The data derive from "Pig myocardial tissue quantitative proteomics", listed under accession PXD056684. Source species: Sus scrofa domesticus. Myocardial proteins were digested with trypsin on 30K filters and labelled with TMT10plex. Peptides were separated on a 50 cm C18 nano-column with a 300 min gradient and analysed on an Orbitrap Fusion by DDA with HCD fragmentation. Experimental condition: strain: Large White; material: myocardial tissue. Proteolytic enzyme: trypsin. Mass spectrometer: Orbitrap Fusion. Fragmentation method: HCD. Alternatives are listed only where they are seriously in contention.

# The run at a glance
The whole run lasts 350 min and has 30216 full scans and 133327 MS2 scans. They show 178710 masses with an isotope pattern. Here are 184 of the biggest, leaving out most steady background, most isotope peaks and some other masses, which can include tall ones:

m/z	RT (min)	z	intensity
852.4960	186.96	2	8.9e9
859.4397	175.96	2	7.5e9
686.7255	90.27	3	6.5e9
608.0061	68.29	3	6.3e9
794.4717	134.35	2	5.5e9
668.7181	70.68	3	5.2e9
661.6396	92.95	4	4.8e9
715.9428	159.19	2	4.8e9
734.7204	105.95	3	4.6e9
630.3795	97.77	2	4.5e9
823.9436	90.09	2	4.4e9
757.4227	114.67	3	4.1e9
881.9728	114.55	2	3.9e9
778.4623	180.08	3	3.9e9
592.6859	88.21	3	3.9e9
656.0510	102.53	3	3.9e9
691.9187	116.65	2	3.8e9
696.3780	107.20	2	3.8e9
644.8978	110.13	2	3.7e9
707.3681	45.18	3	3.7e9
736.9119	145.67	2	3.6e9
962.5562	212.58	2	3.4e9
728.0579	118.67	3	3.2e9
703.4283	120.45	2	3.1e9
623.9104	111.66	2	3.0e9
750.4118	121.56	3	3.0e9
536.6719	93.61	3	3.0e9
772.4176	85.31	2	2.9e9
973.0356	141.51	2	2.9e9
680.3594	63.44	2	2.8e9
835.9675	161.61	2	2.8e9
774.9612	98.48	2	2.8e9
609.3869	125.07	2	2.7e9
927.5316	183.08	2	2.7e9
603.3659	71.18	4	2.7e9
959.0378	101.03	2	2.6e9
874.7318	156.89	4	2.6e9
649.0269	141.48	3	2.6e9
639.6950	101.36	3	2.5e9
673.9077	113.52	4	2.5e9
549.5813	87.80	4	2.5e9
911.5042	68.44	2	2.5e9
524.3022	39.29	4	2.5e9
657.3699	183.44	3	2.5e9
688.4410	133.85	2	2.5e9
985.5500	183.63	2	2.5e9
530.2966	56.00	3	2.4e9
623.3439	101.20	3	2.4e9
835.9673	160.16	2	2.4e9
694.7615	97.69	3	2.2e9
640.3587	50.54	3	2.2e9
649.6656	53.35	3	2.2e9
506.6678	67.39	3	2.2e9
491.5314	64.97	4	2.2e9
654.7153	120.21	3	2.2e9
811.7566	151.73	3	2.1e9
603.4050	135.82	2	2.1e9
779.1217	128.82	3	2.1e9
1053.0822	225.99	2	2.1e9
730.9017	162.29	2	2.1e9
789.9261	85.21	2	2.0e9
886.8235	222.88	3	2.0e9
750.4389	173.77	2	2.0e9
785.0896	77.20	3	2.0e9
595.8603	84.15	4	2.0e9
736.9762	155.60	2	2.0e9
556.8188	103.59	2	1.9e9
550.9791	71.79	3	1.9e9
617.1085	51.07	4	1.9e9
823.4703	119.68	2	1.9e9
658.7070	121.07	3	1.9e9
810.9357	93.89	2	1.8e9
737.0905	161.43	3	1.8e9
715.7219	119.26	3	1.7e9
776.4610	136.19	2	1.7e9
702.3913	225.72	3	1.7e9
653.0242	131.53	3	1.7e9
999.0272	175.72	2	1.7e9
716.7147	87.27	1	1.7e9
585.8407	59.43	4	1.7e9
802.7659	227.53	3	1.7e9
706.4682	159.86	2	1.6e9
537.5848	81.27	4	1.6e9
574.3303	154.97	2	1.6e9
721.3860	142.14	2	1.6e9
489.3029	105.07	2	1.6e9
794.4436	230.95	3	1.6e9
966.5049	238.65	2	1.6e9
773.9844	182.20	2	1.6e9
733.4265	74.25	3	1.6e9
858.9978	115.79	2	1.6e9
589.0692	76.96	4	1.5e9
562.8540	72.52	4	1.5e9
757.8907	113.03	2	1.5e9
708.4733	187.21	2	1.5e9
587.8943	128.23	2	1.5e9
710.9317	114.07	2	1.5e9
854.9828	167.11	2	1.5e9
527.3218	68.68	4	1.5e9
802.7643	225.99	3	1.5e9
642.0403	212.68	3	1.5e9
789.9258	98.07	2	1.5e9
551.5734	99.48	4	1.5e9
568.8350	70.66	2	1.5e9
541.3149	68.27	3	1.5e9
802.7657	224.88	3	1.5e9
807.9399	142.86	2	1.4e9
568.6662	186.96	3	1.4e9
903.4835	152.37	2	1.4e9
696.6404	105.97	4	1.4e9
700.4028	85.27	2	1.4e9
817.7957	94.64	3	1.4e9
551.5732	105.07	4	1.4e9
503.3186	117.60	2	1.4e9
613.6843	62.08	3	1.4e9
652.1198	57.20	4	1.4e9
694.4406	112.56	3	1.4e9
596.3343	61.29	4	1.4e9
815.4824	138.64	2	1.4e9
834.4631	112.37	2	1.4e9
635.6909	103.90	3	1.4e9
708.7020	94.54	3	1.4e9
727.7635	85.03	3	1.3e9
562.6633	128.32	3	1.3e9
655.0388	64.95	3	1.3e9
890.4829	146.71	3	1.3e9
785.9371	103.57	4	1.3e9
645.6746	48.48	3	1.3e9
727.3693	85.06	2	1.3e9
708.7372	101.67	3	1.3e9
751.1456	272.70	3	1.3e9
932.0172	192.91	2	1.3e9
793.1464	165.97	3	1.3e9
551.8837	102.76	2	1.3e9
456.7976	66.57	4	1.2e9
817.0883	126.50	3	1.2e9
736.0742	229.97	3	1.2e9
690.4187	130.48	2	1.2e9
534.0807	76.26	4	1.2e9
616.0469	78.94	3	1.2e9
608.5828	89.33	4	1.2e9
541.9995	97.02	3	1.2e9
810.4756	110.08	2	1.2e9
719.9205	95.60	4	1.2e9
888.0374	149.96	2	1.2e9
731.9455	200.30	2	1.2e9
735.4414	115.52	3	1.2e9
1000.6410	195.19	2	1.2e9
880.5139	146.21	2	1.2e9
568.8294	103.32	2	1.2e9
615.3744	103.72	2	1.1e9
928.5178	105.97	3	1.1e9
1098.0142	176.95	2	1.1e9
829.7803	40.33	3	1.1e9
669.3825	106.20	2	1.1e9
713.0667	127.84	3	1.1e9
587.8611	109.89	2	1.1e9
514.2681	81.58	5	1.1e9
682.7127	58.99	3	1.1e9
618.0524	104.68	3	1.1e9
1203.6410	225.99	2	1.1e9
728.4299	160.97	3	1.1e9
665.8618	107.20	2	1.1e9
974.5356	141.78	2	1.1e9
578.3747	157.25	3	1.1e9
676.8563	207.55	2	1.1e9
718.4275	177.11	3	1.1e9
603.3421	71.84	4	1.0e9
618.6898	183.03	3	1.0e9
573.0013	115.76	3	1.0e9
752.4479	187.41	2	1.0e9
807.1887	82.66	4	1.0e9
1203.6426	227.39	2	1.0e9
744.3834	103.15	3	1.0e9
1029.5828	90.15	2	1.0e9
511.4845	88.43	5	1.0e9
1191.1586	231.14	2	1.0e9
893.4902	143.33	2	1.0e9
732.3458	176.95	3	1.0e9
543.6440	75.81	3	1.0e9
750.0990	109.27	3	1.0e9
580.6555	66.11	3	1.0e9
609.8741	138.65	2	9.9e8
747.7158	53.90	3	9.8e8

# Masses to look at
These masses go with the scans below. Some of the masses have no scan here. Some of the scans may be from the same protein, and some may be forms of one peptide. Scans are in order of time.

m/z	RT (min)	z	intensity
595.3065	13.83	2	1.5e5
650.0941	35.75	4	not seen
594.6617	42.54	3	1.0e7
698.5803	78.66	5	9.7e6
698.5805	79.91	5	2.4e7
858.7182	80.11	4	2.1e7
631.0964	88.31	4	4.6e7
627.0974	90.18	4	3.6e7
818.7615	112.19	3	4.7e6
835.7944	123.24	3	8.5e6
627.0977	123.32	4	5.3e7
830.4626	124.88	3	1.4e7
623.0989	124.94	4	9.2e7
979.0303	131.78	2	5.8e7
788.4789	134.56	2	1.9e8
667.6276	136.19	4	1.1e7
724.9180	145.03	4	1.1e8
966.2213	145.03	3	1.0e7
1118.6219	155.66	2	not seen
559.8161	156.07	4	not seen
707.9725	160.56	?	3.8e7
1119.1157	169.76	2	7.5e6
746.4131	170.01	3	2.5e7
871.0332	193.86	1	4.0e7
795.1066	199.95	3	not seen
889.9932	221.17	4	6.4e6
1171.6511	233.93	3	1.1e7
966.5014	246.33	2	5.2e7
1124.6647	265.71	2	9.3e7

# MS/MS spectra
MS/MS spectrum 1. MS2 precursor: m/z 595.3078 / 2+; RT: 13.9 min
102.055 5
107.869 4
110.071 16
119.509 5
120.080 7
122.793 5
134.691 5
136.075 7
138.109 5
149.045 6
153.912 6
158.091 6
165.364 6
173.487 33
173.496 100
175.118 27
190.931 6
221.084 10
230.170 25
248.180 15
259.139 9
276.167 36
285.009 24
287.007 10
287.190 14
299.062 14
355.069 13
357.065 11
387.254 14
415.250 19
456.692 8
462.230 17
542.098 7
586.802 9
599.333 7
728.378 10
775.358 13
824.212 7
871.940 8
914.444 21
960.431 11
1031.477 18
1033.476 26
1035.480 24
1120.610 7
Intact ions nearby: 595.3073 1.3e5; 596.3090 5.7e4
Candidates:
1. [TMT6plex]-GQPSEGETR (prob. 0.90)
Protein: Glutamine amidotransferase-like class 1 domain-containing protein 3A, mitochondrial (GATD3, A0A8D0YU01)
Peak assignments: 102.055 Imm-E | 158.091 y1-17 | 175.118 y1 | 230.170 intact tag | 259.139 y2-17 | 276.167 y2 | 287.190 b1 | 387.254 a2 | 415.250 b2 | 462.230 y4 | 599.333 b4 | 728.378 b5 | 775.358 y7 | 914.444 b7

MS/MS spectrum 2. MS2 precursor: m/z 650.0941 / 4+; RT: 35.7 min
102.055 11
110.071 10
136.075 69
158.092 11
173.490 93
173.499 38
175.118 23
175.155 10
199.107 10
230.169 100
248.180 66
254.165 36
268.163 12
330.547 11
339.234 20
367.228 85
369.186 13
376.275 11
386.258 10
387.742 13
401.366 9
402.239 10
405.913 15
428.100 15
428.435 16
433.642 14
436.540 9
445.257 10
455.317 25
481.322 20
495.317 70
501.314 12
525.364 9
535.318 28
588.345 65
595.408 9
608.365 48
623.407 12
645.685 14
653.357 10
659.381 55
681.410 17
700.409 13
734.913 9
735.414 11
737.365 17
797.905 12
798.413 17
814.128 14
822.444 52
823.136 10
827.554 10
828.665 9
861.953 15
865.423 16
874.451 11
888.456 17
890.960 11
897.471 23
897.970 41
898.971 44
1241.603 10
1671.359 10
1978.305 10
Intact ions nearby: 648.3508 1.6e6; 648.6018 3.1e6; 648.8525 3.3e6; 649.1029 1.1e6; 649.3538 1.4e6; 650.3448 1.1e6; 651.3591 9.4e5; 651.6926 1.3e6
Candidates:
1. [TMT6plex]-HPAPK[TMT6plex]PEPSC[Carbamidomethyl]SEYASVQVR (prob. 0.99)
Protein: Signal regulatory protein alpha (SIRPA, A0A8D0UDV2)
Peak assignments: 102.055 Imm-E | 110.071 Imm-H | 136.075 Imm-Y | 158.092 y1-17 | 175.118 y1 | 230.169 intact tag | 268.163 b3^2 | 330.547 b5^3 | 339.234 a1 | 367.228 b1 | 405.913 b7^3 | 455.317 PK[TMT6plex] internal | 495.317 b5^2 | 501.314 y4 | 535.318 b3 | 588.345 y5 | 608.365 b7^2 | 623.407 PAPK[TMT6plex] internal | 659.381 y6 | 681.410 PK[TMT6plex]PE internal | 700.409 b9^2 | 822.444 y7 | 888.456 b12^2

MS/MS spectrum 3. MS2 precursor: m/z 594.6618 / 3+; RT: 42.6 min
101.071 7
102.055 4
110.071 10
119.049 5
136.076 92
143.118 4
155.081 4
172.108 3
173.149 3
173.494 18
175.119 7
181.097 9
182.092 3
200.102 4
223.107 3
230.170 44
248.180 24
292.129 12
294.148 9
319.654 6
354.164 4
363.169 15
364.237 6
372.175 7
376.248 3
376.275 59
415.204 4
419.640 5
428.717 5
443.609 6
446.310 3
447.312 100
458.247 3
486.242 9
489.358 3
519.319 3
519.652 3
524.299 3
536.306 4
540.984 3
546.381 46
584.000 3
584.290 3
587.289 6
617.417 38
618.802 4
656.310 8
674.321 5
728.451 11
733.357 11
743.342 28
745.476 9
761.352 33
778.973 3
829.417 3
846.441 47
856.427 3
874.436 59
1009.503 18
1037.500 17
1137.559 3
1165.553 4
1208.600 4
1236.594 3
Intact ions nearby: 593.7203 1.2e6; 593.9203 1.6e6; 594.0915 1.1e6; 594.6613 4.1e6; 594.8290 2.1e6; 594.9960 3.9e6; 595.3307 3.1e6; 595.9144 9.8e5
Candidates: unassigned

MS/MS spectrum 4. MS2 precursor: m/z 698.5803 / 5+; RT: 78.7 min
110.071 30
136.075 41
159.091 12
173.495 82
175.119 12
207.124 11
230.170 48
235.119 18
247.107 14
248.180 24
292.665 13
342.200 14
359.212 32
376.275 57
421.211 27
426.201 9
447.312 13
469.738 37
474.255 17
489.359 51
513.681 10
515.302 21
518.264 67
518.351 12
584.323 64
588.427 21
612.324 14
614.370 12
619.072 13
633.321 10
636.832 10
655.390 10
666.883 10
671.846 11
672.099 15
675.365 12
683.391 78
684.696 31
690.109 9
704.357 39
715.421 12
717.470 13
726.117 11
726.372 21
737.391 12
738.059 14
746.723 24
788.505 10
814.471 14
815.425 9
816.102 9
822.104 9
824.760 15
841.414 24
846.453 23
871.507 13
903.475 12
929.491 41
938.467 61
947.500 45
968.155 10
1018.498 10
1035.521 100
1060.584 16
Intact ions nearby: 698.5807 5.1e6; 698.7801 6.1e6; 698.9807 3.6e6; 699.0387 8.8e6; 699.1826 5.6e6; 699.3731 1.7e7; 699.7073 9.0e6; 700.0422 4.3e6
Candidates:
1. [TMT6plex]-GVEVTVGH[Carbamidomethyl]EQEEGGK[TMT6plex]WPHAGTAEVIK[TMT6plex] (prob. 0.65)
2. [TMT6plex]-GVEVTVGHEQEEGGK[TMT6plex]WPH[Carbamidomethyl]AGTAEVIK[TMT6plex] (prob. 0.05)
Positional isomers that this scan does not fully resolve.
Protein: Glutamine amidotransferase-like class 1 domain-containing protein 3A, mitochondrial (GATD3, A0A8D0YU01), if the peptide is right
Peak assignments under the best match: 110.071 Imm-H | 159.091 Imm-W | 230.170 intact tag | 342.200 EVI internal | 376.275 y1 | 489.359 y2 | 515.302 b3 | 588.427 y3 | 614.370 b4 | 684.696 b15^3 | 715.421 b5 | 717.470 y4 | 726.372 b11^2 | 746.723 b16^3 | 788.505 y5 | 824.760 b18^3 | 871.507 b7

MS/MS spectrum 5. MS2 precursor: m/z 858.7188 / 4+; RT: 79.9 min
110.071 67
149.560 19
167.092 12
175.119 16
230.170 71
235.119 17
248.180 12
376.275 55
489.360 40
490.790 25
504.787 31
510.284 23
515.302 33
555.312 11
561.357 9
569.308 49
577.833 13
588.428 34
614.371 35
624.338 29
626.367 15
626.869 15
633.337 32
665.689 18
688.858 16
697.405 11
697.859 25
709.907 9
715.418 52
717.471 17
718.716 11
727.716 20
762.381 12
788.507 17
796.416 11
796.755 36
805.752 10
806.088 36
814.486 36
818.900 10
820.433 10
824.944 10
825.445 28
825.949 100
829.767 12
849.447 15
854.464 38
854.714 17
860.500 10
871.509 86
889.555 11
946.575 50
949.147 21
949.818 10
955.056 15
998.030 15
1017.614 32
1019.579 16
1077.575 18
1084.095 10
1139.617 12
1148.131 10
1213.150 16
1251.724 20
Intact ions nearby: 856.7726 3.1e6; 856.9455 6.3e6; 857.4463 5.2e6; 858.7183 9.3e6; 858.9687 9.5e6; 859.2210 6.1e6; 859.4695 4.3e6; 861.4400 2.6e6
Candidates:
1. [TMT6plex]-GVEVTVGHEQEEGGK[TMT6plex]WPHAGTAEVIK[TMT6plex] (prob. 0.99)
Protein: Glutamine amidotransferase-like class 1 domain-containing protein 3A, mitochondrial (GATD3, A0A8D0YU01)
Peak assignments: 110.071 Imm-H | 230.170 intact tag | 235.119 PH internal | 376.275 y1 | 489.360 y2 | 504.787 b8^2 | 515.302 b3 | 569.308 b9^2 | 588.428 y3 | 614.371 b4 | 624.338 b10-18^2 | 626.367 y10^2 | 626.869 y10^2 iso1 | 633.337 b10^2 | 665.689 b15^3 | 688.858 b11-18^2 | 697.405 b5-18 | 697.859 b11^2 | 715.418 b5 | 717.471 y4 | 727.716 b16^3 | 762.381 b12^2 | 788.507 y5 | 805.752 b18^3 | 814.486 b6 | 871.509 b7 | 889.555 y6 | 946.575 y7 | 955.056 y14^2 | 998.030 b15^2 | 1017.614 y8 | 1019.579 y15^2 | 1084.095 y16^2 | 1148.131 y17^2 | 1251.724 y10

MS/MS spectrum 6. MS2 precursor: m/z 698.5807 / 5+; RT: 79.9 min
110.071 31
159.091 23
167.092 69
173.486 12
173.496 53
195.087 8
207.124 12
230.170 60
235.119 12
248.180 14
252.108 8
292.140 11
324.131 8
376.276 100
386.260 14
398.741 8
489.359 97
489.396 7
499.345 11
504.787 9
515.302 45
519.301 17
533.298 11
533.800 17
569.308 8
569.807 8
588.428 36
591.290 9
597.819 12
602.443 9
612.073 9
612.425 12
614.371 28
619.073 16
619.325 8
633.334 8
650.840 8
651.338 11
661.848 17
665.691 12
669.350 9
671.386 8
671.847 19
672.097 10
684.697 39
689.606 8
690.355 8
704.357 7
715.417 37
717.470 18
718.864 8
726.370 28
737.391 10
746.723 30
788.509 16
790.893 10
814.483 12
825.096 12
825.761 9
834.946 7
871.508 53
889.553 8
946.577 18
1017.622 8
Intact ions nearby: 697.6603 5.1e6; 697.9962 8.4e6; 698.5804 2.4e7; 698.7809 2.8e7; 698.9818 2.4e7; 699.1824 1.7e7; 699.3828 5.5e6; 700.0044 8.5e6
Relative to scan 5, the neutral mass is about 57.02 Da heavier. Recurring here: that scan's y1, y2, y3, y4, y5, y6, y7 and y8. Shifted by that mass, divided by the ion's charge: scan 5's b8^2 to 533.298, b9^2 to 597.819, b10^2 to 661.848, b11^2 to 726.370, b12^2 to 790.893.
Candidates:
1. [TMT6plex]-GVEVTVGH[Carbamidomethyl]EQEEGGK[TMT6plex]WPHAGTAEVIK[TMT6plex] (prob. 0.70)
Protein: Glutamine amidotransferase-like class 1 domain-containing protein 3A, mitochondrial (GATD3, A0A8D0YU01), if the peptide is right
Peak assignments: 110.071 Imm-H | 159.091 Imm-W | 207.124 PH-28 internal | 230.170 intact tag | 235.119 PH internal | 252.108 GH[Carbamidomethyl] internal | 324.131 H[Carbamidomethyl]E internal | 376.276 y1 | 386.260 b2 | 489.359 y2 | 515.302 b3 | 533.298 b8^2 | 588.428 y3 | 597.819 b9^2 | 614.371 b4 | 661.848 b10^2 | 684.697 b15^3 | 715.417 b5 | 717.470 y4 | 726.370 b11^2 | 746.723 b16^3 | 788.509 y5 | 790.893 b12^2 | 814.483 b6 | 871.508 b7 | 889.553 y6 | 946.577 y7 | 1017.622 y8

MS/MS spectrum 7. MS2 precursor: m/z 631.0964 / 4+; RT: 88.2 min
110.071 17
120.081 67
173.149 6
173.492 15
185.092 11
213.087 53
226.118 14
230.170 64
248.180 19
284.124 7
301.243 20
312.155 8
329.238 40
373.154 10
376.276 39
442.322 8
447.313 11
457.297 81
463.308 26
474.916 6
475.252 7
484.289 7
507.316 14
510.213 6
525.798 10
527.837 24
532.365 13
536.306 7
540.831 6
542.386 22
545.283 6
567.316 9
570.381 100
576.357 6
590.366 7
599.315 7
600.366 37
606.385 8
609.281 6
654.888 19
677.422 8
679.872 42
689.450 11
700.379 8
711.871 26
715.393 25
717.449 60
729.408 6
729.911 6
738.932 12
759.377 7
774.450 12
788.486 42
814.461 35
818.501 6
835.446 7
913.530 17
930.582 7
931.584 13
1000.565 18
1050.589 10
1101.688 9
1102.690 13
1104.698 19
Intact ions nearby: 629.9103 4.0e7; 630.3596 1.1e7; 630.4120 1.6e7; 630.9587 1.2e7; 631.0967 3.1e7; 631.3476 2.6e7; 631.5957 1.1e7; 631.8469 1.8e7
Candidates:
1. [TMT6plex]-VQIFAPDVPQM[Oxidation]HVVDHSK[TMT6plex] (prob. 0.99)
Protein: a variant or close relative of Glutamine amidotransferase-like class 1 domain-containing protein 3A, mitochondrial (GATD3, A0A8D0YU01)
Peak assignments: 110.071 Imm-H | 120.081 Imm-F | 185.092 PD-28 internal | 213.087 PD internal | 226.118 PQ internal | 230.170 intact tag | 284.124 APD internal | 301.243 a1 | 312.155 PDV internal | 329.238 b1 | 373.154 PQM[Oxidation] internal | 376.276 y1 | 457.297 b2 | 463.308 y2 | 474.916 y10^3 | 475.252 y10^3 iso1 | 510.213 PQM[Oxidation]H internal | 525.798 y7^2 | 542.386 a3 | 567.316 y8-64^2 | 570.381 b3 | 599.315 y8^2 | 600.366 y3 | 609.281 PQM[Oxidation]HV internal | 679.872 y10-64^2 | 689.450 a4 | 711.871 y10^2 | 715.393 y4 | 717.449 b4 | 788.486 b5 | 814.461 y5 | 913.530 y6 | 1000.565 b7 | 1050.589 y7

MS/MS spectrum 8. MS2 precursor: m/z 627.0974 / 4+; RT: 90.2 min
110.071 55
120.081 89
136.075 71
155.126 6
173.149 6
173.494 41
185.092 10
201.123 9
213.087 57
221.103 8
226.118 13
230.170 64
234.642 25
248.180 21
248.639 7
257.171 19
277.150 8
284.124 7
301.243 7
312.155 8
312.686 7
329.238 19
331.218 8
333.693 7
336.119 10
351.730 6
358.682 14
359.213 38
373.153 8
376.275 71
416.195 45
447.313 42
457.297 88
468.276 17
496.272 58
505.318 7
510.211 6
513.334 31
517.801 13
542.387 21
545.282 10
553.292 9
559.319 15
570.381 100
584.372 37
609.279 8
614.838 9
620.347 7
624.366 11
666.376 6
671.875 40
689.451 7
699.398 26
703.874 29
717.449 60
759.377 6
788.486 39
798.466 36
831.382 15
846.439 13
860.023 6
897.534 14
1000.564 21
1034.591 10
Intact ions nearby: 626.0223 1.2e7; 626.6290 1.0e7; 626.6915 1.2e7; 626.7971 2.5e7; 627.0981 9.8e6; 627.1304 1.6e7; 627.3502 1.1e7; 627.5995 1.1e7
Candidates:
1. [TMT6plex]-VQIFAPDVPQM[Oxidation]HVVDHAK[TMT6plex] (prob. 0.99)
Protein: Glutamine amidotransferase-like class 1 domain-containing protein 3A, mitochondrial (GATD3, A0A8D0YU01)
Peak assignments: 110.071 Imm-H | 120.081 Imm-F | 185.092 PD-28 internal | 213.087 PD internal | 226.118 PQ internal | 230.170 intact tag | 284.124 APD internal | 301.243 a1 | 312.155 PDV internal | 329.238 b1 | 373.153 PQM[Oxidation] internal | 376.275 y1 | 447.313 y2 | 457.297 b2 | 510.211 PQM[Oxidation]H internal | 517.801 y7^2 | 542.387 a3 | 570.381 b3 | 584.372 y3 | 609.279 PQM[Oxidation]HV internal | 671.875 y10-64^2 | 689.451 a4 | 699.398 y4 | 703.874 y10^2 | 717.449 b4 | 788.486 b5 | 798.466 y5 | 897.534 y6 | 1000.564 b7 | 1034.591 y7

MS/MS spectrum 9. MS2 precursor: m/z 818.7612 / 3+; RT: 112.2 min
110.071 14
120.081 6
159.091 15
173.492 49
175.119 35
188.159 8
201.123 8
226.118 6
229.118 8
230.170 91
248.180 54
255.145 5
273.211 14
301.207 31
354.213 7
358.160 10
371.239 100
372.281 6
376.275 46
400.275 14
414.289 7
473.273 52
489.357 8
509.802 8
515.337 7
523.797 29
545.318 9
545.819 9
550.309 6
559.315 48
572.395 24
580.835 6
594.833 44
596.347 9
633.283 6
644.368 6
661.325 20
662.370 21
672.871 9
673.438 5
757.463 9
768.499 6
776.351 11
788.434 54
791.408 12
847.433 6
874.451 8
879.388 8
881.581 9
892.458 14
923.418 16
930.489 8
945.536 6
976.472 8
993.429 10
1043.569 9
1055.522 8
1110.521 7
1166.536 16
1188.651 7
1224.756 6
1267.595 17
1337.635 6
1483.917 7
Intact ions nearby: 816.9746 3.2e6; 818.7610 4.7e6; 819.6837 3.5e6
Candidates: no peptide assigned
Seems to contain ions of: [TMT6plex]-AVFDETYPDPVR [z=2] - 175.119 y1 | 371.239 y3 | 400.275 b2 | 662.370 b4 | 791.408 b5 | 847.433 y7 | 892.458 b6 | 976.472 y8 | 1055.522 b7 | 1337.635 y11

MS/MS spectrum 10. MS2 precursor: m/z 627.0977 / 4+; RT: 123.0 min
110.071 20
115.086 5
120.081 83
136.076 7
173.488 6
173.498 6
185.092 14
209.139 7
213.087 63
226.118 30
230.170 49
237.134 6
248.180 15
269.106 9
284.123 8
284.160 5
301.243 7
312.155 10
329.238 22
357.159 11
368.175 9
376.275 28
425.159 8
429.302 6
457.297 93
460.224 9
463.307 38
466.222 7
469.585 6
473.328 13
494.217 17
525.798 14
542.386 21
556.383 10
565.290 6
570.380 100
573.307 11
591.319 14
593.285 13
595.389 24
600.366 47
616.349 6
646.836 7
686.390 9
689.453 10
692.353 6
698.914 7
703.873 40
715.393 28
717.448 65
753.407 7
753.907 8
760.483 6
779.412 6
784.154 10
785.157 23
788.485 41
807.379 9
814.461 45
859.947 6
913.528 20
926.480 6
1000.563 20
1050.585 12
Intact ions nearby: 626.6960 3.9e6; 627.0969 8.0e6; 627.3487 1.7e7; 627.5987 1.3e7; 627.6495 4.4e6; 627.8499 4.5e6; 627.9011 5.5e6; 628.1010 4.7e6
Relative to scan 7, the neutral mass is about 15.99 Da lighter. The peaks in common include that scan's y1, y2, y3, y4, y5, y6, y7 and y7^2. Moved by the same mass, divided by the ion's charge: that scan's y8^2 to 591.319, y10^2 to 703.873, y10^3 to 469.585.
Candidates:
1. [TMT6plex]-VQIFAPDVPQMHVVDHSK[TMT6plex] (prob. 0.99)
Protein: a variant or close relative of Glutamine amidotransferase-like class 1 domain-containing protein 3A, mitochondrial (GATD3, A0A8D0YU01)
Peak assignments: 110.071 Imm-H | 120.081 Imm-F | 185.092 PD-28 internal | 209.139 HV-28 internal | 213.087 PD internal | 226.118 PQ internal | 230.170 intact tag | 237.134 HV internal | 269.106 MH internal | 284.123 APD internal | 301.243 a1 | 312.155 PDV internal | 329.238 b1 | 357.159 PQM internal | 368.175 MHV internal | 376.275 y1 | 429.302 a2 | 457.297 b2 | 463.307 y2 | 469.585 y10^3 | 494.217 PQMH internal | 525.798 y7^2 | 542.386 a3 | 570.380 b3 | 591.319 y8^2 | 593.285 PQMHV internal | 600.366 y3 | 646.836 y9-17^2 | 689.453 a4 | 692.353 PQMHVV internal | 703.873 y10^2 | 715.393 y4 | 717.448 b4 | 753.407 y11^2 | 753.907 y11^2 iso1 | 788.485 b5 | 814.461 y5 | 913.528 y6 | 1000.563 b7 | 1050.585 y7

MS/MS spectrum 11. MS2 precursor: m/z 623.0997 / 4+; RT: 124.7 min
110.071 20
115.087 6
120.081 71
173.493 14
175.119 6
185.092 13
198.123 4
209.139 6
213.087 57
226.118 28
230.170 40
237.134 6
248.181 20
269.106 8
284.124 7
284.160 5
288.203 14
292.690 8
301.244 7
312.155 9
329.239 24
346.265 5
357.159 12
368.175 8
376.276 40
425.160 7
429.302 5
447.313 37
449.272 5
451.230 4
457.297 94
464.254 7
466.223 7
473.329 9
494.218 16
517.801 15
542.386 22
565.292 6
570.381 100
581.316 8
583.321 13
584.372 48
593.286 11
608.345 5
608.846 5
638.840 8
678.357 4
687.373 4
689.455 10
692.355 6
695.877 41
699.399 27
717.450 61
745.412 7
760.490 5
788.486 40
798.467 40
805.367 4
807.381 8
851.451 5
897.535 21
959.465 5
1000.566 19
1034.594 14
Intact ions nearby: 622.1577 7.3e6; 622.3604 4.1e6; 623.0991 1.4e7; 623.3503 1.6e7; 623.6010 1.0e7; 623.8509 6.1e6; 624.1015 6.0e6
Relative to scan 8, this peptide measures about 15.99 Da lighter. Shared peaks include scan 8's y1, y2, y3, y4, y5, y6, y7 and y7^2. Shifted by that mass, divided by the ion's charge: that scan's y10^2 to 695.877.
Candidates:
1. [TMT6plex]-VQIFAPDVPQMHVVDHAK[TMT6plex] (prob. 0.99)
Protein: Glutamine amidotransferase-like class 1 domain-containing protein 3A, mitochondrial (GATD3, A0A8D0YU01)
Peak assignments: 110.071 Imm-H | 120.081 Imm-F | 185.092 PD-28 internal | 198.123 PQ-28 internal | 209.139 HV-28 internal | 213.087 PD internal | 226.118 PQ internal | 230.170 intact tag | 237.134 HV internal | 269.106 MH internal | 284.124 APD internal | 292.690 y3^2 | 301.244 a1 | 312.155 PDV internal | 329.239 b1 | 357.159 PQM internal | 368.175 MHV internal | 376.276 y1 | 429.302 a2 | 447.313 y2 | 449.272 y6^2 | 451.230 HVVD internal | 457.297 b2 | 464.254 y10^3 | 494.218 PQMH internal | 517.801 y7^2 | 542.386 a3 | 570.381 b3 | 583.321 y8^2 | 584.372 y3 | 593.286 PQMHV internal | 638.840 y9-17^2 | 689.455 a4 | 692.355 PQMHVV internal | 695.877 y10^2 | 699.399 y4 | 717.450 b4 | 745.412 y11^2 | 760.490 a5 | 788.486 b5 | 798.467 y5 | 851.451 y13^2 | 897.535 y6 | 1000.566 b7 | 1034.594 y7

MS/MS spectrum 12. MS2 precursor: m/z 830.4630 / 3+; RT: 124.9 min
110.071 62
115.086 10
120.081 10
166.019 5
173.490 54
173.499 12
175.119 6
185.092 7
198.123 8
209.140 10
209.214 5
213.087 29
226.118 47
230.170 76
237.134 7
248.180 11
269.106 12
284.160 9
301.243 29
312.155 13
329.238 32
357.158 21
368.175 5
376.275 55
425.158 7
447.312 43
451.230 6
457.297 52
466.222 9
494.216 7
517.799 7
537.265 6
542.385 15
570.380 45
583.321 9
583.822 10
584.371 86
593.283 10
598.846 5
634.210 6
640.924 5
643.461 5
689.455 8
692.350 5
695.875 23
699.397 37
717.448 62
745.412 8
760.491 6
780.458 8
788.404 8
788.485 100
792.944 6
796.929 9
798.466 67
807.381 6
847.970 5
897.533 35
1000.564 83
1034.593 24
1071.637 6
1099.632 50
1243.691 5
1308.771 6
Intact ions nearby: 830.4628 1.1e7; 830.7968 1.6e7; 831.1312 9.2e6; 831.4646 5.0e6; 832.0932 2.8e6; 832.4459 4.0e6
The same neutral mass as scan 11, in a different charge state and at about the same time. Recurring here: scan 11's y4, y5, y6, y7, y7^2, y8^2, y10^2 and y11^2.
Candidates:
1. [TMT6plex]-VQIFAPDVPQMHVVDHAK[TMT6plex] (prob. 0.99)
Protein: Glutamine amidotransferase-like class 1 domain-containing protein 3A, mitochondrial (GATD3, A0A8D0YU01)
Peak assignments: 110.071 Imm-H | 120.081 Imm-F | 185.092 PD-28 internal | 198.123 PQ-28 internal | 209.140 HV-28 internal | 213.087 PD internal | 226.118 PQ internal | 230.170 intact tag | 237.134 HV internal | 269.106 MH internal | 301.243 a1 | 312.155 PDV internal | 329.238 b1 | 357.158 PQM internal | 368.175 MHV internal | 376.275 y1 | 447.312 y2 | 451.230 HVVD internal | 457.297 b2 | 494.216 PQMH internal | 517.799 y7^2 | 537.265 PDVPQ internal | 542.385 a3 | 570.380 b3 | 583.321 y8^2 | 583.822 y8^2 iso1 | 584.371 y3 | 593.283 PQMHV internal | 689.455 a4 | 692.350 PQMHVV internal | 695.875 y10^2 | 699.397 y4 | 717.448 b4 | 745.412 y11^2 | 760.491 a5 | 780.458 y5-18 | 788.404 b12-17^2 | 788.485 b5 | 796.929 b12^2 | 798.466 y5 | 897.533 y6 | 1000.564 b7 | 1034.593 y7 | 1071.637 a8 | 1099.632 b8

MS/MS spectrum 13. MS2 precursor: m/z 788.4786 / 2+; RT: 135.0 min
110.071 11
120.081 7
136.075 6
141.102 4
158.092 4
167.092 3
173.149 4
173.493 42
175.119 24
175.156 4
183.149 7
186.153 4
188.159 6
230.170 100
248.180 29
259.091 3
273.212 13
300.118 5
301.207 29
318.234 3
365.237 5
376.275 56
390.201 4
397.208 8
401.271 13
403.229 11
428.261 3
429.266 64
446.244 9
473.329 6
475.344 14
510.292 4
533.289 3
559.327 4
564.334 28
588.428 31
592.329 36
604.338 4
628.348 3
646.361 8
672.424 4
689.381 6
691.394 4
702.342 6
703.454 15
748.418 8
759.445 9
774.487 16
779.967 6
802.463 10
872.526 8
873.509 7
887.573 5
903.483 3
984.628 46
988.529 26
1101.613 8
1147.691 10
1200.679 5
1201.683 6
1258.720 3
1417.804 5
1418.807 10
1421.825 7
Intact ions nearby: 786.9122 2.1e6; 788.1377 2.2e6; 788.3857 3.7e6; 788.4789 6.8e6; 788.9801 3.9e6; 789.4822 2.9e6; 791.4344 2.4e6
Candidates:
1. [TMT6plex]-AQYPIADLVK[TMT6plex] (prob. 0.99)
Protein: NAD(P) transhydrogenase, mitochondrial (NNT, A0A8D0XT88)
Peak assignments: 136.075 Imm-Y | 230.170 intact tag | 273.212 a1 | 301.207 b1 | 376.275 y1 | 397.208 PIAD internal | 401.271 a2 | 429.266 b2 | 475.344 y2 | 510.292 PIADL internal | 564.334 a3 | 588.428 y3 | 592.329 b3 | 689.381 b4 | 703.454 y4 | 774.487 y5 | 779.967 p-17^2 | 802.463 b5 | 873.509 b6 | 887.573 y6 | 984.628 y7 | 988.529 b7 | 1101.613 b8 | 1147.691 y8 | 1200.679 b9 | 1201.683 b9 iso1 | 1258.720 y9-17

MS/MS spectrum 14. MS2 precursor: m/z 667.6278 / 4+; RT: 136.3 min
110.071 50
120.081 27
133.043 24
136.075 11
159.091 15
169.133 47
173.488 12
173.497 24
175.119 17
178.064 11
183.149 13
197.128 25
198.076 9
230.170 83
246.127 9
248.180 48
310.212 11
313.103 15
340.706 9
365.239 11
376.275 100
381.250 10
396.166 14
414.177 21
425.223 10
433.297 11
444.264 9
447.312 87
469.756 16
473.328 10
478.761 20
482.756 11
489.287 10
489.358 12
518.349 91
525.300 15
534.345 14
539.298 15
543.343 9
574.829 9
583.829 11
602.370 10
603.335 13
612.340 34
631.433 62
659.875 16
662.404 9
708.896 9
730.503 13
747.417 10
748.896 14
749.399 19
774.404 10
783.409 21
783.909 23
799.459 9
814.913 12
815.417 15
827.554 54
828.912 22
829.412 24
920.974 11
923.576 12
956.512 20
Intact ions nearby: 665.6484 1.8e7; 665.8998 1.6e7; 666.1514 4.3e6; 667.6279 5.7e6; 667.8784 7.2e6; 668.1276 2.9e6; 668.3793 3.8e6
Candidates:
1. EFHGAGK[TMT6plex]PIGLC[Carbamidomethyl]C[Carbamidomethyl]IAPVLAAK[TMT6plex] (prob. 0.99)
Protein: Glutamine amidotransferase-like class 1 domain-containing protein 3A, mitochondrial (GATD3, A0A8D0YU01)
Peak assignments: 110.071 Imm-H | 120.081 Imm-F | 133.043 Imm-C(cam) | 169.133 PV-28 internal | 197.128 PV internal | 230.170 intact tag | 310.212 PVL internal | 376.275 y1 | 381.250 PIGL internal | 396.166 b3-18 | 414.177 b3 | 447.312 y2 | 469.756 b7-18^2 | 478.761 b7^2 | 518.349 y3 | 543.343 GAGK[TMT6plex] internal | 574.829 b9-18^2 | 583.829 b9^2 | 603.335 b10-18^2 | 612.340 b10^2 | 631.433 y4 | 659.875 b11-18^2 | 730.503 y5 | 748.896 b12^2 | 749.399 b12^2 iso1 | 799.459 y13-17^2 | 827.554 y6 | 828.912 b13^2 | 829.412 b13^2 iso1 | 920.974 b15^2 | 956.512 b7

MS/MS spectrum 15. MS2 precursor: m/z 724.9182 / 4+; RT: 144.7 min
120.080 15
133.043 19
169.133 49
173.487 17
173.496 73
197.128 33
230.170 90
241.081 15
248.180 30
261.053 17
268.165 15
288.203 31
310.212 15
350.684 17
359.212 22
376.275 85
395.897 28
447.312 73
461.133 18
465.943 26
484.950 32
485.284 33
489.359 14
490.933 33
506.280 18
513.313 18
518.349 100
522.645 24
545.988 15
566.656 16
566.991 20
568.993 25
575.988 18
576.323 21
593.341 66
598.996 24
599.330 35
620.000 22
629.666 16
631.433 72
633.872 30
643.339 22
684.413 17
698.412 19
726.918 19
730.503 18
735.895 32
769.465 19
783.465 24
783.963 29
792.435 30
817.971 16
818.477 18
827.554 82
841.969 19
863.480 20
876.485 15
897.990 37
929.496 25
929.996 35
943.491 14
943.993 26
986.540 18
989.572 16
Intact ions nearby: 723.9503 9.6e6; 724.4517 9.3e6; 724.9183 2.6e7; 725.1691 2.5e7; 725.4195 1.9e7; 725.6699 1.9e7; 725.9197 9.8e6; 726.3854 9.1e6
Compared with scan 14, the neutral mass is about 229.16 Da heavier. The peaks in common include that scan's y1, y2, y3, y4, y5 and y6. Shifted by that mass, divided by the ion's charge: that scan's b3 to 643.339, b7^2 to 593.341, b9^2 to 698.412, b10^2 to 726.918, b12^2 to 863.480.
Candidates:
1. [TMT6plex]-EFHGAGK[TMT6plex]PIGLC[Carbamidomethyl]C[Carbamidomethyl]IAPVLAAK[TMT6plex] (prob. 0.99)
Protein: Glutamine amidotransferase-like class 1 domain-containing protein 3A, mitochondrial (GATD3, A0A8D0YU01)
Peak assignments: 120.080 Imm-F | 133.043 Imm-C(cam) | 169.133 PV-28 internal | 197.128 PV internal | 230.170 intact tag | 268.165 PIG internal | 310.212 PVL internal | 350.684 b4^2 | 359.212 b1 | 376.275 y1 | 395.897 b7^3 | 447.312 y2 | 465.943 b9^3 | 484.950 b10^3 | 485.284 b10^3 iso1 | 506.280 b2 | 518.349 y3 | 522.645 b11^3 | 575.988 b12^3 | 576.323 b12^3 iso1 | 593.341 b7^2 | 631.433 y4 | 643.339 b3 | 698.412 b9^2 | 726.918 b10^2 | 730.503 y5 | 783.465 b11^2 | 783.963 b11^2 iso1 | 827.554 y6 | 863.480 b12^2 | 943.491 b13^2 | 943.993 b13^2 iso1

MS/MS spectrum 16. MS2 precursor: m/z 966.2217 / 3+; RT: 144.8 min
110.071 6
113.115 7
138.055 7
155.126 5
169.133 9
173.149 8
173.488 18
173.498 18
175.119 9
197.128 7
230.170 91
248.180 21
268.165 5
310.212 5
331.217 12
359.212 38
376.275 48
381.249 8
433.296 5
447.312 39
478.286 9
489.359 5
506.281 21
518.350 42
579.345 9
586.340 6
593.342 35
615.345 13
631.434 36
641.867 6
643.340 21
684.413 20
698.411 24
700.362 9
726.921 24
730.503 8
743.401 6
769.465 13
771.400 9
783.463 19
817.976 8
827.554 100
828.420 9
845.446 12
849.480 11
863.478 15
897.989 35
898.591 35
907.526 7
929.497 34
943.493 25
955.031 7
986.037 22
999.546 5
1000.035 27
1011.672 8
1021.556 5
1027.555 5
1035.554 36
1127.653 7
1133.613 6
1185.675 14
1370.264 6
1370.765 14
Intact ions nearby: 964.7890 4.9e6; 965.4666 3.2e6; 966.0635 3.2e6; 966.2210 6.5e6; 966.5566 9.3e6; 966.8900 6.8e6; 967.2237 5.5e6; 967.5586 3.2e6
The same neutral mass as scan 15, at another charge and at about the same time. Recurring here: that scan's b12^2, b13^2, y1, y2, y3, y4, y5 and y6.
Candidates:
1. [TMT6plex]-EFHGAGK[TMT6plex]PIGLC[Carbamidomethyl]C[Carbamidomethyl]IAPVLAAK[TMT6plex] (prob. 0.99)
Protein: Glutamine amidotransferase-like class 1 domain-containing protein 3A, mitochondrial (GATD3, A0A8D0YU01)
Peak assignments: 110.071 Imm-H | 169.133 PV-28 internal | 197.128 PV internal | 230.170 intact tag | 268.165 PIG internal | 310.212 PVL internal | 331.217 a1 | 359.212 b1 | 376.275 y1 | 381.249 PIGL internal | 447.312 y2 | 478.286 a2 | 506.281 b2 | 518.350 y3 | 593.342 b7^2 | 615.345 a3 | 631.434 y4 | 641.867 b8^2 | 643.340 b3 | 698.411 b9^2 | 700.362 b4 | 726.921 b10^2 | 730.503 y5 | 743.401 a5 | 771.400 b5 | 783.463 b11^2 | 827.554 y6 | 828.420 b6 | 863.478 b12^2 | 898.591 y7 | 943.493 b13^2 | 1000.035 b14^2 | 1011.672 y8 | 1035.554 b15^2 | 1127.653 y18^2 | 1133.613 b17^2 | 1185.675 b7

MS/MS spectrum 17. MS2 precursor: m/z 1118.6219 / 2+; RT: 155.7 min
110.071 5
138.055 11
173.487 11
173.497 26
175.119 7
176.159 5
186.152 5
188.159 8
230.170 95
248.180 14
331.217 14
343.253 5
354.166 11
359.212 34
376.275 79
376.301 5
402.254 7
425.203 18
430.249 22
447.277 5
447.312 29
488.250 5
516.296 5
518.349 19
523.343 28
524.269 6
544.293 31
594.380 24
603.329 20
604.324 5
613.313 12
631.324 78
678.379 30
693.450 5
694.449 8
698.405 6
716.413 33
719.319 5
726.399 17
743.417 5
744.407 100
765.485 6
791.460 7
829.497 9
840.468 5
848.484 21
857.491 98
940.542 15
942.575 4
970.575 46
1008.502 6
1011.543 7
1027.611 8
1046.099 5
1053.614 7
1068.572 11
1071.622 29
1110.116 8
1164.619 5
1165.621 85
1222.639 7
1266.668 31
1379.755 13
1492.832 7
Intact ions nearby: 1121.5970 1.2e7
Candidates:
1. [TMT6plex]-EANSIIITPGYGLC[Carbamidomethyl]AAK[TMT6plex] (prob. 0.99)
Protein: NAD(P) transhydrogenase, mitochondrial (NNT, A0A8D0XT88)
Peak assignments: 230.170 intact tag | 331.217 a1 | 359.212 b1 | 376.275 y1 | 402.254 a2 | 430.249 b2 | 447.312 y2 | 488.250 PGYGL internal | 516.296 a3 | 518.349 y3 | 544.293 b3 | 603.329 a4 | 613.313 b4-18 | 631.324 b4 | 678.379 y4 | 716.413 a5 | 726.399 b5-18 | 744.407 b5 | 791.460 y5 | 829.497 a6 | 840.468 b6-17 | 848.484 y6 | 857.491 b6 | 942.575 a7 | 970.575 b7 | 1011.543 y7 | 1053.614 b8-18 | 1068.572 y8 | 1071.622 b8 | 1110.116 p-17^2 | 1165.621 y9 | 1266.668 y10 | 1379.755 y11 | 1492.832 y12

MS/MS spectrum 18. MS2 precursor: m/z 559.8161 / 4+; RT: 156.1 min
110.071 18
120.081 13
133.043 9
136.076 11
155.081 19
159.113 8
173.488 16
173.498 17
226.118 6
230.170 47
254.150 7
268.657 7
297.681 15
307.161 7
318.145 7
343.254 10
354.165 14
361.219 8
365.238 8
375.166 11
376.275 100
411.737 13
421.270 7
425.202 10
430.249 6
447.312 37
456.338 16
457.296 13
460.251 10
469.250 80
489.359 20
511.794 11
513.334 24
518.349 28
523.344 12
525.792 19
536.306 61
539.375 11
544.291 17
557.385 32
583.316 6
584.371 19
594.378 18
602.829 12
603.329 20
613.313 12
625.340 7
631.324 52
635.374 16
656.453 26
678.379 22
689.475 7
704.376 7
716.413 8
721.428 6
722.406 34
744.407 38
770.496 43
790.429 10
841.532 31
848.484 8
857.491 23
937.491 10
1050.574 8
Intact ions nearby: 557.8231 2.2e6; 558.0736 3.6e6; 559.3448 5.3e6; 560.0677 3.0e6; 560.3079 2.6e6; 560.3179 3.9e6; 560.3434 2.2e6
Same neutral mass as scan 17, at another charge and at about the same time. Recurring here: scan 17's b4, b5, b6, y1, y2, y3, y4 and y6.
Candidates:
1. [TMT6plex]-EANSIIITPGYGLC[Carbamidomethyl]AAK[TMT6plex] (prob. 0.99)
Protein: NAD(P) transhydrogenase, mitochondrial (NNT, A0A8D0XT88)
Peak assignments: 133.043 Imm-C(cam) | 136.076 Imm-Y | 230.170 intact tag | 318.145 PGY internal | 375.166 PGYG internal | 376.275 y1 | 430.249 b2 | 447.312 y2 | 518.349 y3 | 544.291 b3 | 583.316 y9^2 | 603.329 a4 | 613.313 b4-18 | 631.324 b4 | 678.379 y4 | 716.413 a5 | 744.407 b5 | 848.484 y6 | 857.491 b6

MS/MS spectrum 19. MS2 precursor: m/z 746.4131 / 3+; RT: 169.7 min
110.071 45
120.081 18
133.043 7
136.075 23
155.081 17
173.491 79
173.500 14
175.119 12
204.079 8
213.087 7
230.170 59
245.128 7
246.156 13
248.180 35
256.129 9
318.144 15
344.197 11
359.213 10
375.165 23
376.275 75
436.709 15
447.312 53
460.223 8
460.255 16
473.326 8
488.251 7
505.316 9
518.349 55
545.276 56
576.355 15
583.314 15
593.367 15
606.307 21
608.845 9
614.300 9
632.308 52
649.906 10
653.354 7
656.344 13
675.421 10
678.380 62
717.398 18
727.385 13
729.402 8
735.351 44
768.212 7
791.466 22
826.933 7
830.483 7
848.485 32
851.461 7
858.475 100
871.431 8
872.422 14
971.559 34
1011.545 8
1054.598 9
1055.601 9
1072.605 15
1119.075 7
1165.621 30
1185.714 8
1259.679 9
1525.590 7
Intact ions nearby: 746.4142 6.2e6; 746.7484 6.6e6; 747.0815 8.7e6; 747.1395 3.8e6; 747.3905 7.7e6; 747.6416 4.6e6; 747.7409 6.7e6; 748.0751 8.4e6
Against scan 18, the neutral mass is about 0.98 Da heavier. Recurring here: scan 18's y1, y2, y3, y4, y6 and y9^2. Shifted by that mass: scan 18's b3 to 545.276, b4 to 632.308, b6 to 858.475.
Candidates:
1. [TMT6plex]-EAN[Deamidated]SIIITPGYGLC[Carbamidomethyl]AAK[TMT6plex] (prob. 0.98)
Protein: NAD(P) transhydrogenase, mitochondrial (NNT, A0A8D0XT88)
Peak assignments: 133.043 Imm-C(cam) | 136.075 Imm-Y | 155.081 PG internal | 230.170 intact tag | 256.129 TPG internal | 318.144 PGY internal | 359.213 b1 | 375.165 PGYG internal | 376.275 y1 | 447.312 y2 | 488.251 PGYGL internal | 518.349 y3 | 545.276 b3 | 583.314 y9^2 | 614.300 b4-18 | 632.308 b4 | 678.380 y4 | 727.385 b5-18 | 791.466 y5 | 830.483 a6 | 848.485 y6 | 858.475 b6 | 971.559 b7 | 1011.545 y7 | 1054.598 b8-18 | 1055.601 b8-18 iso1 | 1072.605 b8 | 1165.621 y9

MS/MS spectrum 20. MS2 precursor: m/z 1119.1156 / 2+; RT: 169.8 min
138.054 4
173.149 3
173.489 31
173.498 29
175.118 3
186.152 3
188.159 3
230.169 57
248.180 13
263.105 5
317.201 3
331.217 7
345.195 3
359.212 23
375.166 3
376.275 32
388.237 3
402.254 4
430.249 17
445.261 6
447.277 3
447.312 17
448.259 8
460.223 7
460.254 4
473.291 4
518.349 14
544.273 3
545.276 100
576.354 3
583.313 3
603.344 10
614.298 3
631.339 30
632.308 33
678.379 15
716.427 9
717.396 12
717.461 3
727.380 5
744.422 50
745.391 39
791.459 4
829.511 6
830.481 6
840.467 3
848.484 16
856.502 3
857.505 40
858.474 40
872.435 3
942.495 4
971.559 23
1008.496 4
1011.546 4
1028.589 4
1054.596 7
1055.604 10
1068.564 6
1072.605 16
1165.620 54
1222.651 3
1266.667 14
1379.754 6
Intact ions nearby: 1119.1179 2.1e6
Same neutral mass as scan 19, at another charge and at about the same time. The peaks in common include scan 19's y2, y3, y4, y5, y6, y7, y9 and y9^2.
Candidates:
1. [TMT6plex]-EAN[Deamidated]SIIITPGYGLC[Carbamidomethyl]AAK[TMT6plex] (prob. 0.99)
Protein: NAD(P) transhydrogenase, mitochondrial (NNT, A0A8D0XT88)
Peak assignments: 230.169 intact tag | 331.217 a1 | 359.212 b1 | 375.166 PGYG internal | 376.275 y1 | 402.254 a2 | 430.249 b2 | 447.312 y2 | 518.349 y3 | 545.276 b3 | 583.313 y9^2 | 614.298 b4-18 | 632.308 b4 | 678.379 y4 | 717.396 a5 | 727.380 b5-18 | 745.391 b5 | 791.459 y5 | 830.481 a6 | 840.467 b6-18 | 848.484 y6 | 858.474 b6 | 971.559 b7 | 1011.546 y7 | 1054.596 b8-18 | 1068.564 y8 | 1072.605 b8 | 1165.620 y9 | 1266.667 y10 | 1379.754 y11

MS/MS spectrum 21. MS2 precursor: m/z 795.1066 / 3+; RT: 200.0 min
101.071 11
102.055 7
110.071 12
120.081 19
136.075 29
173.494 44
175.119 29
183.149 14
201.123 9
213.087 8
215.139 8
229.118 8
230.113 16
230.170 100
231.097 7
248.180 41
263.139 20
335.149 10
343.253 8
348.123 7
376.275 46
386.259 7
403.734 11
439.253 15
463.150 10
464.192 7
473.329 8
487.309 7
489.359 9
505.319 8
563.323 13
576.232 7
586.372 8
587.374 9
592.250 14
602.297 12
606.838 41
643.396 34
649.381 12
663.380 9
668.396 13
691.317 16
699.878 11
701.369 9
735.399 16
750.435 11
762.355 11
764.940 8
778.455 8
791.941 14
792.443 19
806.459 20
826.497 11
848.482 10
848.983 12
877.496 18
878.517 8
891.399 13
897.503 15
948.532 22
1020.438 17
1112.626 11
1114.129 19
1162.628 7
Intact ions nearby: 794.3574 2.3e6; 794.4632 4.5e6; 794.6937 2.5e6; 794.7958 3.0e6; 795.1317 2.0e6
Candidates:
1. [TMT6plex]-SLGVGYAAVDNPIFYK[TMT6plex]PN (prob. 0.99)
Protein: NAD(P) transhydrogenase, mitochondrial (NNT, A0A8D0XT88)
Peak assignments: 120.081 Imm-F | 136.075 Imm-Y | 213.087 y2-17 | 230.113 y2 | 230.170 intact tag | 487.309 b3 | 586.372 b4 | 587.374 y3 | 643.396 b5 | 668.396 FYK[TMT6plex] internal | 750.435 y4 | 806.459 b6 | 877.496 b7 | 897.503 y5 | 948.532 b8 | 1162.628 b10

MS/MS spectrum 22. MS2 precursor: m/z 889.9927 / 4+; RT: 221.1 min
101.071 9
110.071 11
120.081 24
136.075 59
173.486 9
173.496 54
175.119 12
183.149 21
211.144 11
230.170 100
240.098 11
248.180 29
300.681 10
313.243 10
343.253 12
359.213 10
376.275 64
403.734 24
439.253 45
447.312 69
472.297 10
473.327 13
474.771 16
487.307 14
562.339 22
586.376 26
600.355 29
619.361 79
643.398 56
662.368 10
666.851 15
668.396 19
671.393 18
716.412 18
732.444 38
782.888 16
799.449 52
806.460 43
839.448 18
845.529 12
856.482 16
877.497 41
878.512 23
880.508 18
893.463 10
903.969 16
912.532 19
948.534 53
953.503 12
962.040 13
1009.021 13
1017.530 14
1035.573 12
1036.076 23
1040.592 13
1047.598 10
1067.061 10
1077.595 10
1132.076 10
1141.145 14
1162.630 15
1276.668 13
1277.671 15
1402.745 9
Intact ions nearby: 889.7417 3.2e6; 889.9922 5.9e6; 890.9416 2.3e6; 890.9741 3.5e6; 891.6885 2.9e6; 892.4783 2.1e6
Compared with scan 21, the neutral mass is about 1173.64 Da heavier. Recurring here: scan 21's b3, b4, b5, b6, b7, b8 and b10.
Candidates:
1. [TMT6plex]-SLGVGYAAVDNPIFYK[TMT6plex]PNT[Formyl]AM[Oxidation]LLGDAK[TMT6plex] (prob. 0.75)
2. [TMT6plex]-SLGVGYAAVDNPIFYK[TMT6plex]P[Oxidation]NT[Formyl]AMLLGDAK[TMT6plex] (prob. 0.10)
Positional isomers that this scan does not fully resolve.
Protein: NAD(P) transhydrogenase, mitochondrial (NNT, A0A8D0XT88)
Peak assignments under the best match: 120.081 Imm-F | 136.075 Imm-Y | 183.149 PI-28 internal | 211.144 PI internal | 230.170 intact tag | 376.275 y1 | 447.312 y2 | 487.307 b3 | 562.339 y3 | 586.376 b4 | 619.361 y4 | 643.398 b5 | 668.396 FYK[TMT6plex] internal | 732.444 y5 | 806.460 b6 | 845.529 y6 | 877.497 b7 | 948.534 b8 | 1036.076 y14^2 | 1047.598 b9 | 1077.595 b16^2 | 1141.145 y16^2 | 1162.630 b10 | 1276.668 b11 | 1277.671 b11 iso1

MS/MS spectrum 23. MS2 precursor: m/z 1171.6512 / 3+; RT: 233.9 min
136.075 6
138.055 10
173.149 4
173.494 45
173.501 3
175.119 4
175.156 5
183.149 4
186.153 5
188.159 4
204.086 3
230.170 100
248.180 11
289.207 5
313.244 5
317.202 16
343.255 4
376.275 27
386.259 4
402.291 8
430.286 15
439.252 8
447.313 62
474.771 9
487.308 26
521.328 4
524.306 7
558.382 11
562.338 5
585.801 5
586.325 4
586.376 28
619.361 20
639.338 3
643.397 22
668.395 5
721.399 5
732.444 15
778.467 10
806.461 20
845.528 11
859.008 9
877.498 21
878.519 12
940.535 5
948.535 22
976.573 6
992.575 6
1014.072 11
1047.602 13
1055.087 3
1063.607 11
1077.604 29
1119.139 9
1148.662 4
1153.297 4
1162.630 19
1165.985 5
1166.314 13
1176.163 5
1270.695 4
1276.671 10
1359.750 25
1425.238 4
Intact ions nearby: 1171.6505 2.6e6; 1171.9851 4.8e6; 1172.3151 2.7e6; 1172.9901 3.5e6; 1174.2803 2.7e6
Against scan 21, the neutral mass is about 1129.63 Da heavier. The peaks in common include that scan's b3, b4, b5, b6, b7, b8 and b10. Moved by the same mass: that scan's y2 to 1359.750 (y11 here).
Candidates:
1. [TMT6plex]-SLGVGYAAVDNPIFYK[TMT6plex]PNTAMLLGDAK[TMT6plex] (prob. 0.99)
Protein: NAD(P) transhydrogenase, mitochondrial (NNT, A0A8D0XT88)
Peak assignments: 136.075 Imm-Y | 230.170 intact tag | 289.207 a1 | 317.202 b1 | 376.275 y1 | 402.291 a2 | 430.286 b2 | 447.313 y2 | 487.308 b3 | 521.328 YK[TMT6plex] internal | 524.306 y8^2 | 558.382 a4 | 562.338 y3 | 586.376 b4 | 619.361 y4 | 643.397 b5 | 668.395 FYK[TMT6plex] internal | 732.444 y5 | 778.467 a6 | 806.461 b6 | 845.528 y6 | 859.008 y12^2 | 877.498 b7 | 940.535 y13^2 | 948.535 b8 | 976.573 y7 | 1014.072 y14^2 | 1047.602 b9 | 1077.604 b16^2 | 1119.139 y16^2 | 1148.662 y9 | 1162.630 b10 | 1165.985 p-17^3 | 1166.314 p-17^3 iso1 | 1176.163 y17^2 | 1276.671 b11 | 1359.750 y11

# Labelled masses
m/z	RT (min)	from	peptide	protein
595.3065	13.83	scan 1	[TMT6plex]-GQPSEGETR	GATD3
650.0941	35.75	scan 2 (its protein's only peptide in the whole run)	[TMT6plex]-HPAPK[TMT6plex]PEPSC[Carbamidomethyl]SEYASVQVR	SIRPA (rests on one peptide)
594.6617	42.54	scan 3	unlabelled	-
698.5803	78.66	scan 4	[TMT6plex]-GVEVTVGH[Carbamidomethyl]EQEEGGK[TMT6plex]WPHAGTAEVIK[TMT6plex] (uncertain)	GATD3, if the peptide is right
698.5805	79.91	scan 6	[TMT6plex]-GVEVTVGH[Carbamidomethyl]EQEEGGK[TMT6plex]WPHAGTAEVIK[TMT6plex] (uncertain)	GATD3, if the peptide is right
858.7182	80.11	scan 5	[TMT6plex]-GVEVTVGHEQEEGGK[TMT6plex]WPHAGTAEVIK[TMT6plex]	GATD3
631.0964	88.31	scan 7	[TMT6plex]-VQIFAPDVPQM[Oxidation]HVVDHSK[TMT6plex]	a variant or close relative of GATD3
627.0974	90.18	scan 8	[TMT6plex]-VQIFAPDVPQM[Oxidation]HVVDHAK[TMT6plex]	GATD3
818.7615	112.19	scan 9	unlabelled	-
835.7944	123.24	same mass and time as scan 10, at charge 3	[TMT6plex]-VQIFAPDVPQMHVVDHSK[TMT6plex]	a variant or close relative of GATD3
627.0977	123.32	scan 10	[TMT6plex]-VQIFAPDVPQMHVVDHSK[TMT6plex]	a variant or close relative of GATD3
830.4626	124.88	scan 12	[TMT6plex]-VQIFAPDVPQMHVVDHAK[TMT6plex]	GATD3
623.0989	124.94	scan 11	[TMT6plex]-VQIFAPDVPQMHVVDHAK[TMT6plex]	GATD3
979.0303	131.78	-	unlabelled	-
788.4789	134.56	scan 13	[TMT6plex]-AQYPIADLVK[TMT6plex]	NNT
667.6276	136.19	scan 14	EFHGAGK[TMT6plex]PIGLC[Carbamidomethyl]C[Carbamidomethyl]IAPVLAAK[TMT6plex]	GATD3
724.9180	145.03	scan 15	[TMT6plex]-EFHGAGK[TMT6plex]PIGLC[Carbamidomethyl]C[Carbamidomethyl]IAPVLAAK[TMT6plex]	GATD3
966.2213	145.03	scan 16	[TMT6plex]-EFHGAGK[TMT6plex]PIGLC[Carbamidomethyl]C[Carbamidomethyl]IAPVLAAK[TMT6plex]	GATD3
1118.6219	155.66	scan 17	[TMT6plex]-EANSIIITPGYGLC[Carbamidomethyl]AAK[TMT6plex]	NNT
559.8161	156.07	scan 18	[TMT6plex]-EANSIIITPGYGLC[Carbamidomethyl]AAK[TMT6plex]	NNT
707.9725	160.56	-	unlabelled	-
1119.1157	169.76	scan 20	[TMT6plex]-EAN[Deamidated]SIIITPGYGLC[Carbamidomethyl]AAK[TMT6plex]	NNT
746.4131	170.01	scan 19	[TMT6plex]-EAN[Deamidated]SIIITPGYGLC[Carbamidomethyl]AAK[TMT6plex]	NNT
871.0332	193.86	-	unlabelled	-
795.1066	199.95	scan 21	[TMT6plex]-SLGVGYAAVDNPIFYK[TMT6plex]PN	NNT
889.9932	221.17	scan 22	[TMT6plex]-SLGVGYAAVDNPIFYK[TMT6plex]PNT[Formyl]AM[Oxidation]LLGDAK[TMT6plex] (site uncertain)	NNT
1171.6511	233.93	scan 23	[TMT6plex]-SLGVGYAAVDNPIFYK[TMT6plex]PNTAMLLGDAK[TMT6plex]	NNT
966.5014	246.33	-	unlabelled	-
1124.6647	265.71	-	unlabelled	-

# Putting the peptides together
- Scans 1, 5, 7, 8, 10, 11, 12, 14, 15 and 16: 5 peptides of Glutamine amidotransferase-like class 1 domain-containing protein 3A, mitochondrial (GATD3, A0A8D0YU01) or of its close relatives. Scans 4 and 6 may belong here too.
- Scans 13, 17, 18, 19, 20, 21, 22 and 23: 4 peptides of NAD(P) transhydrogenase, mitochondrial (NNT, A0A8D0XT88). These scans cover residues 950-976 and 1071-1097 of its 1113 residues.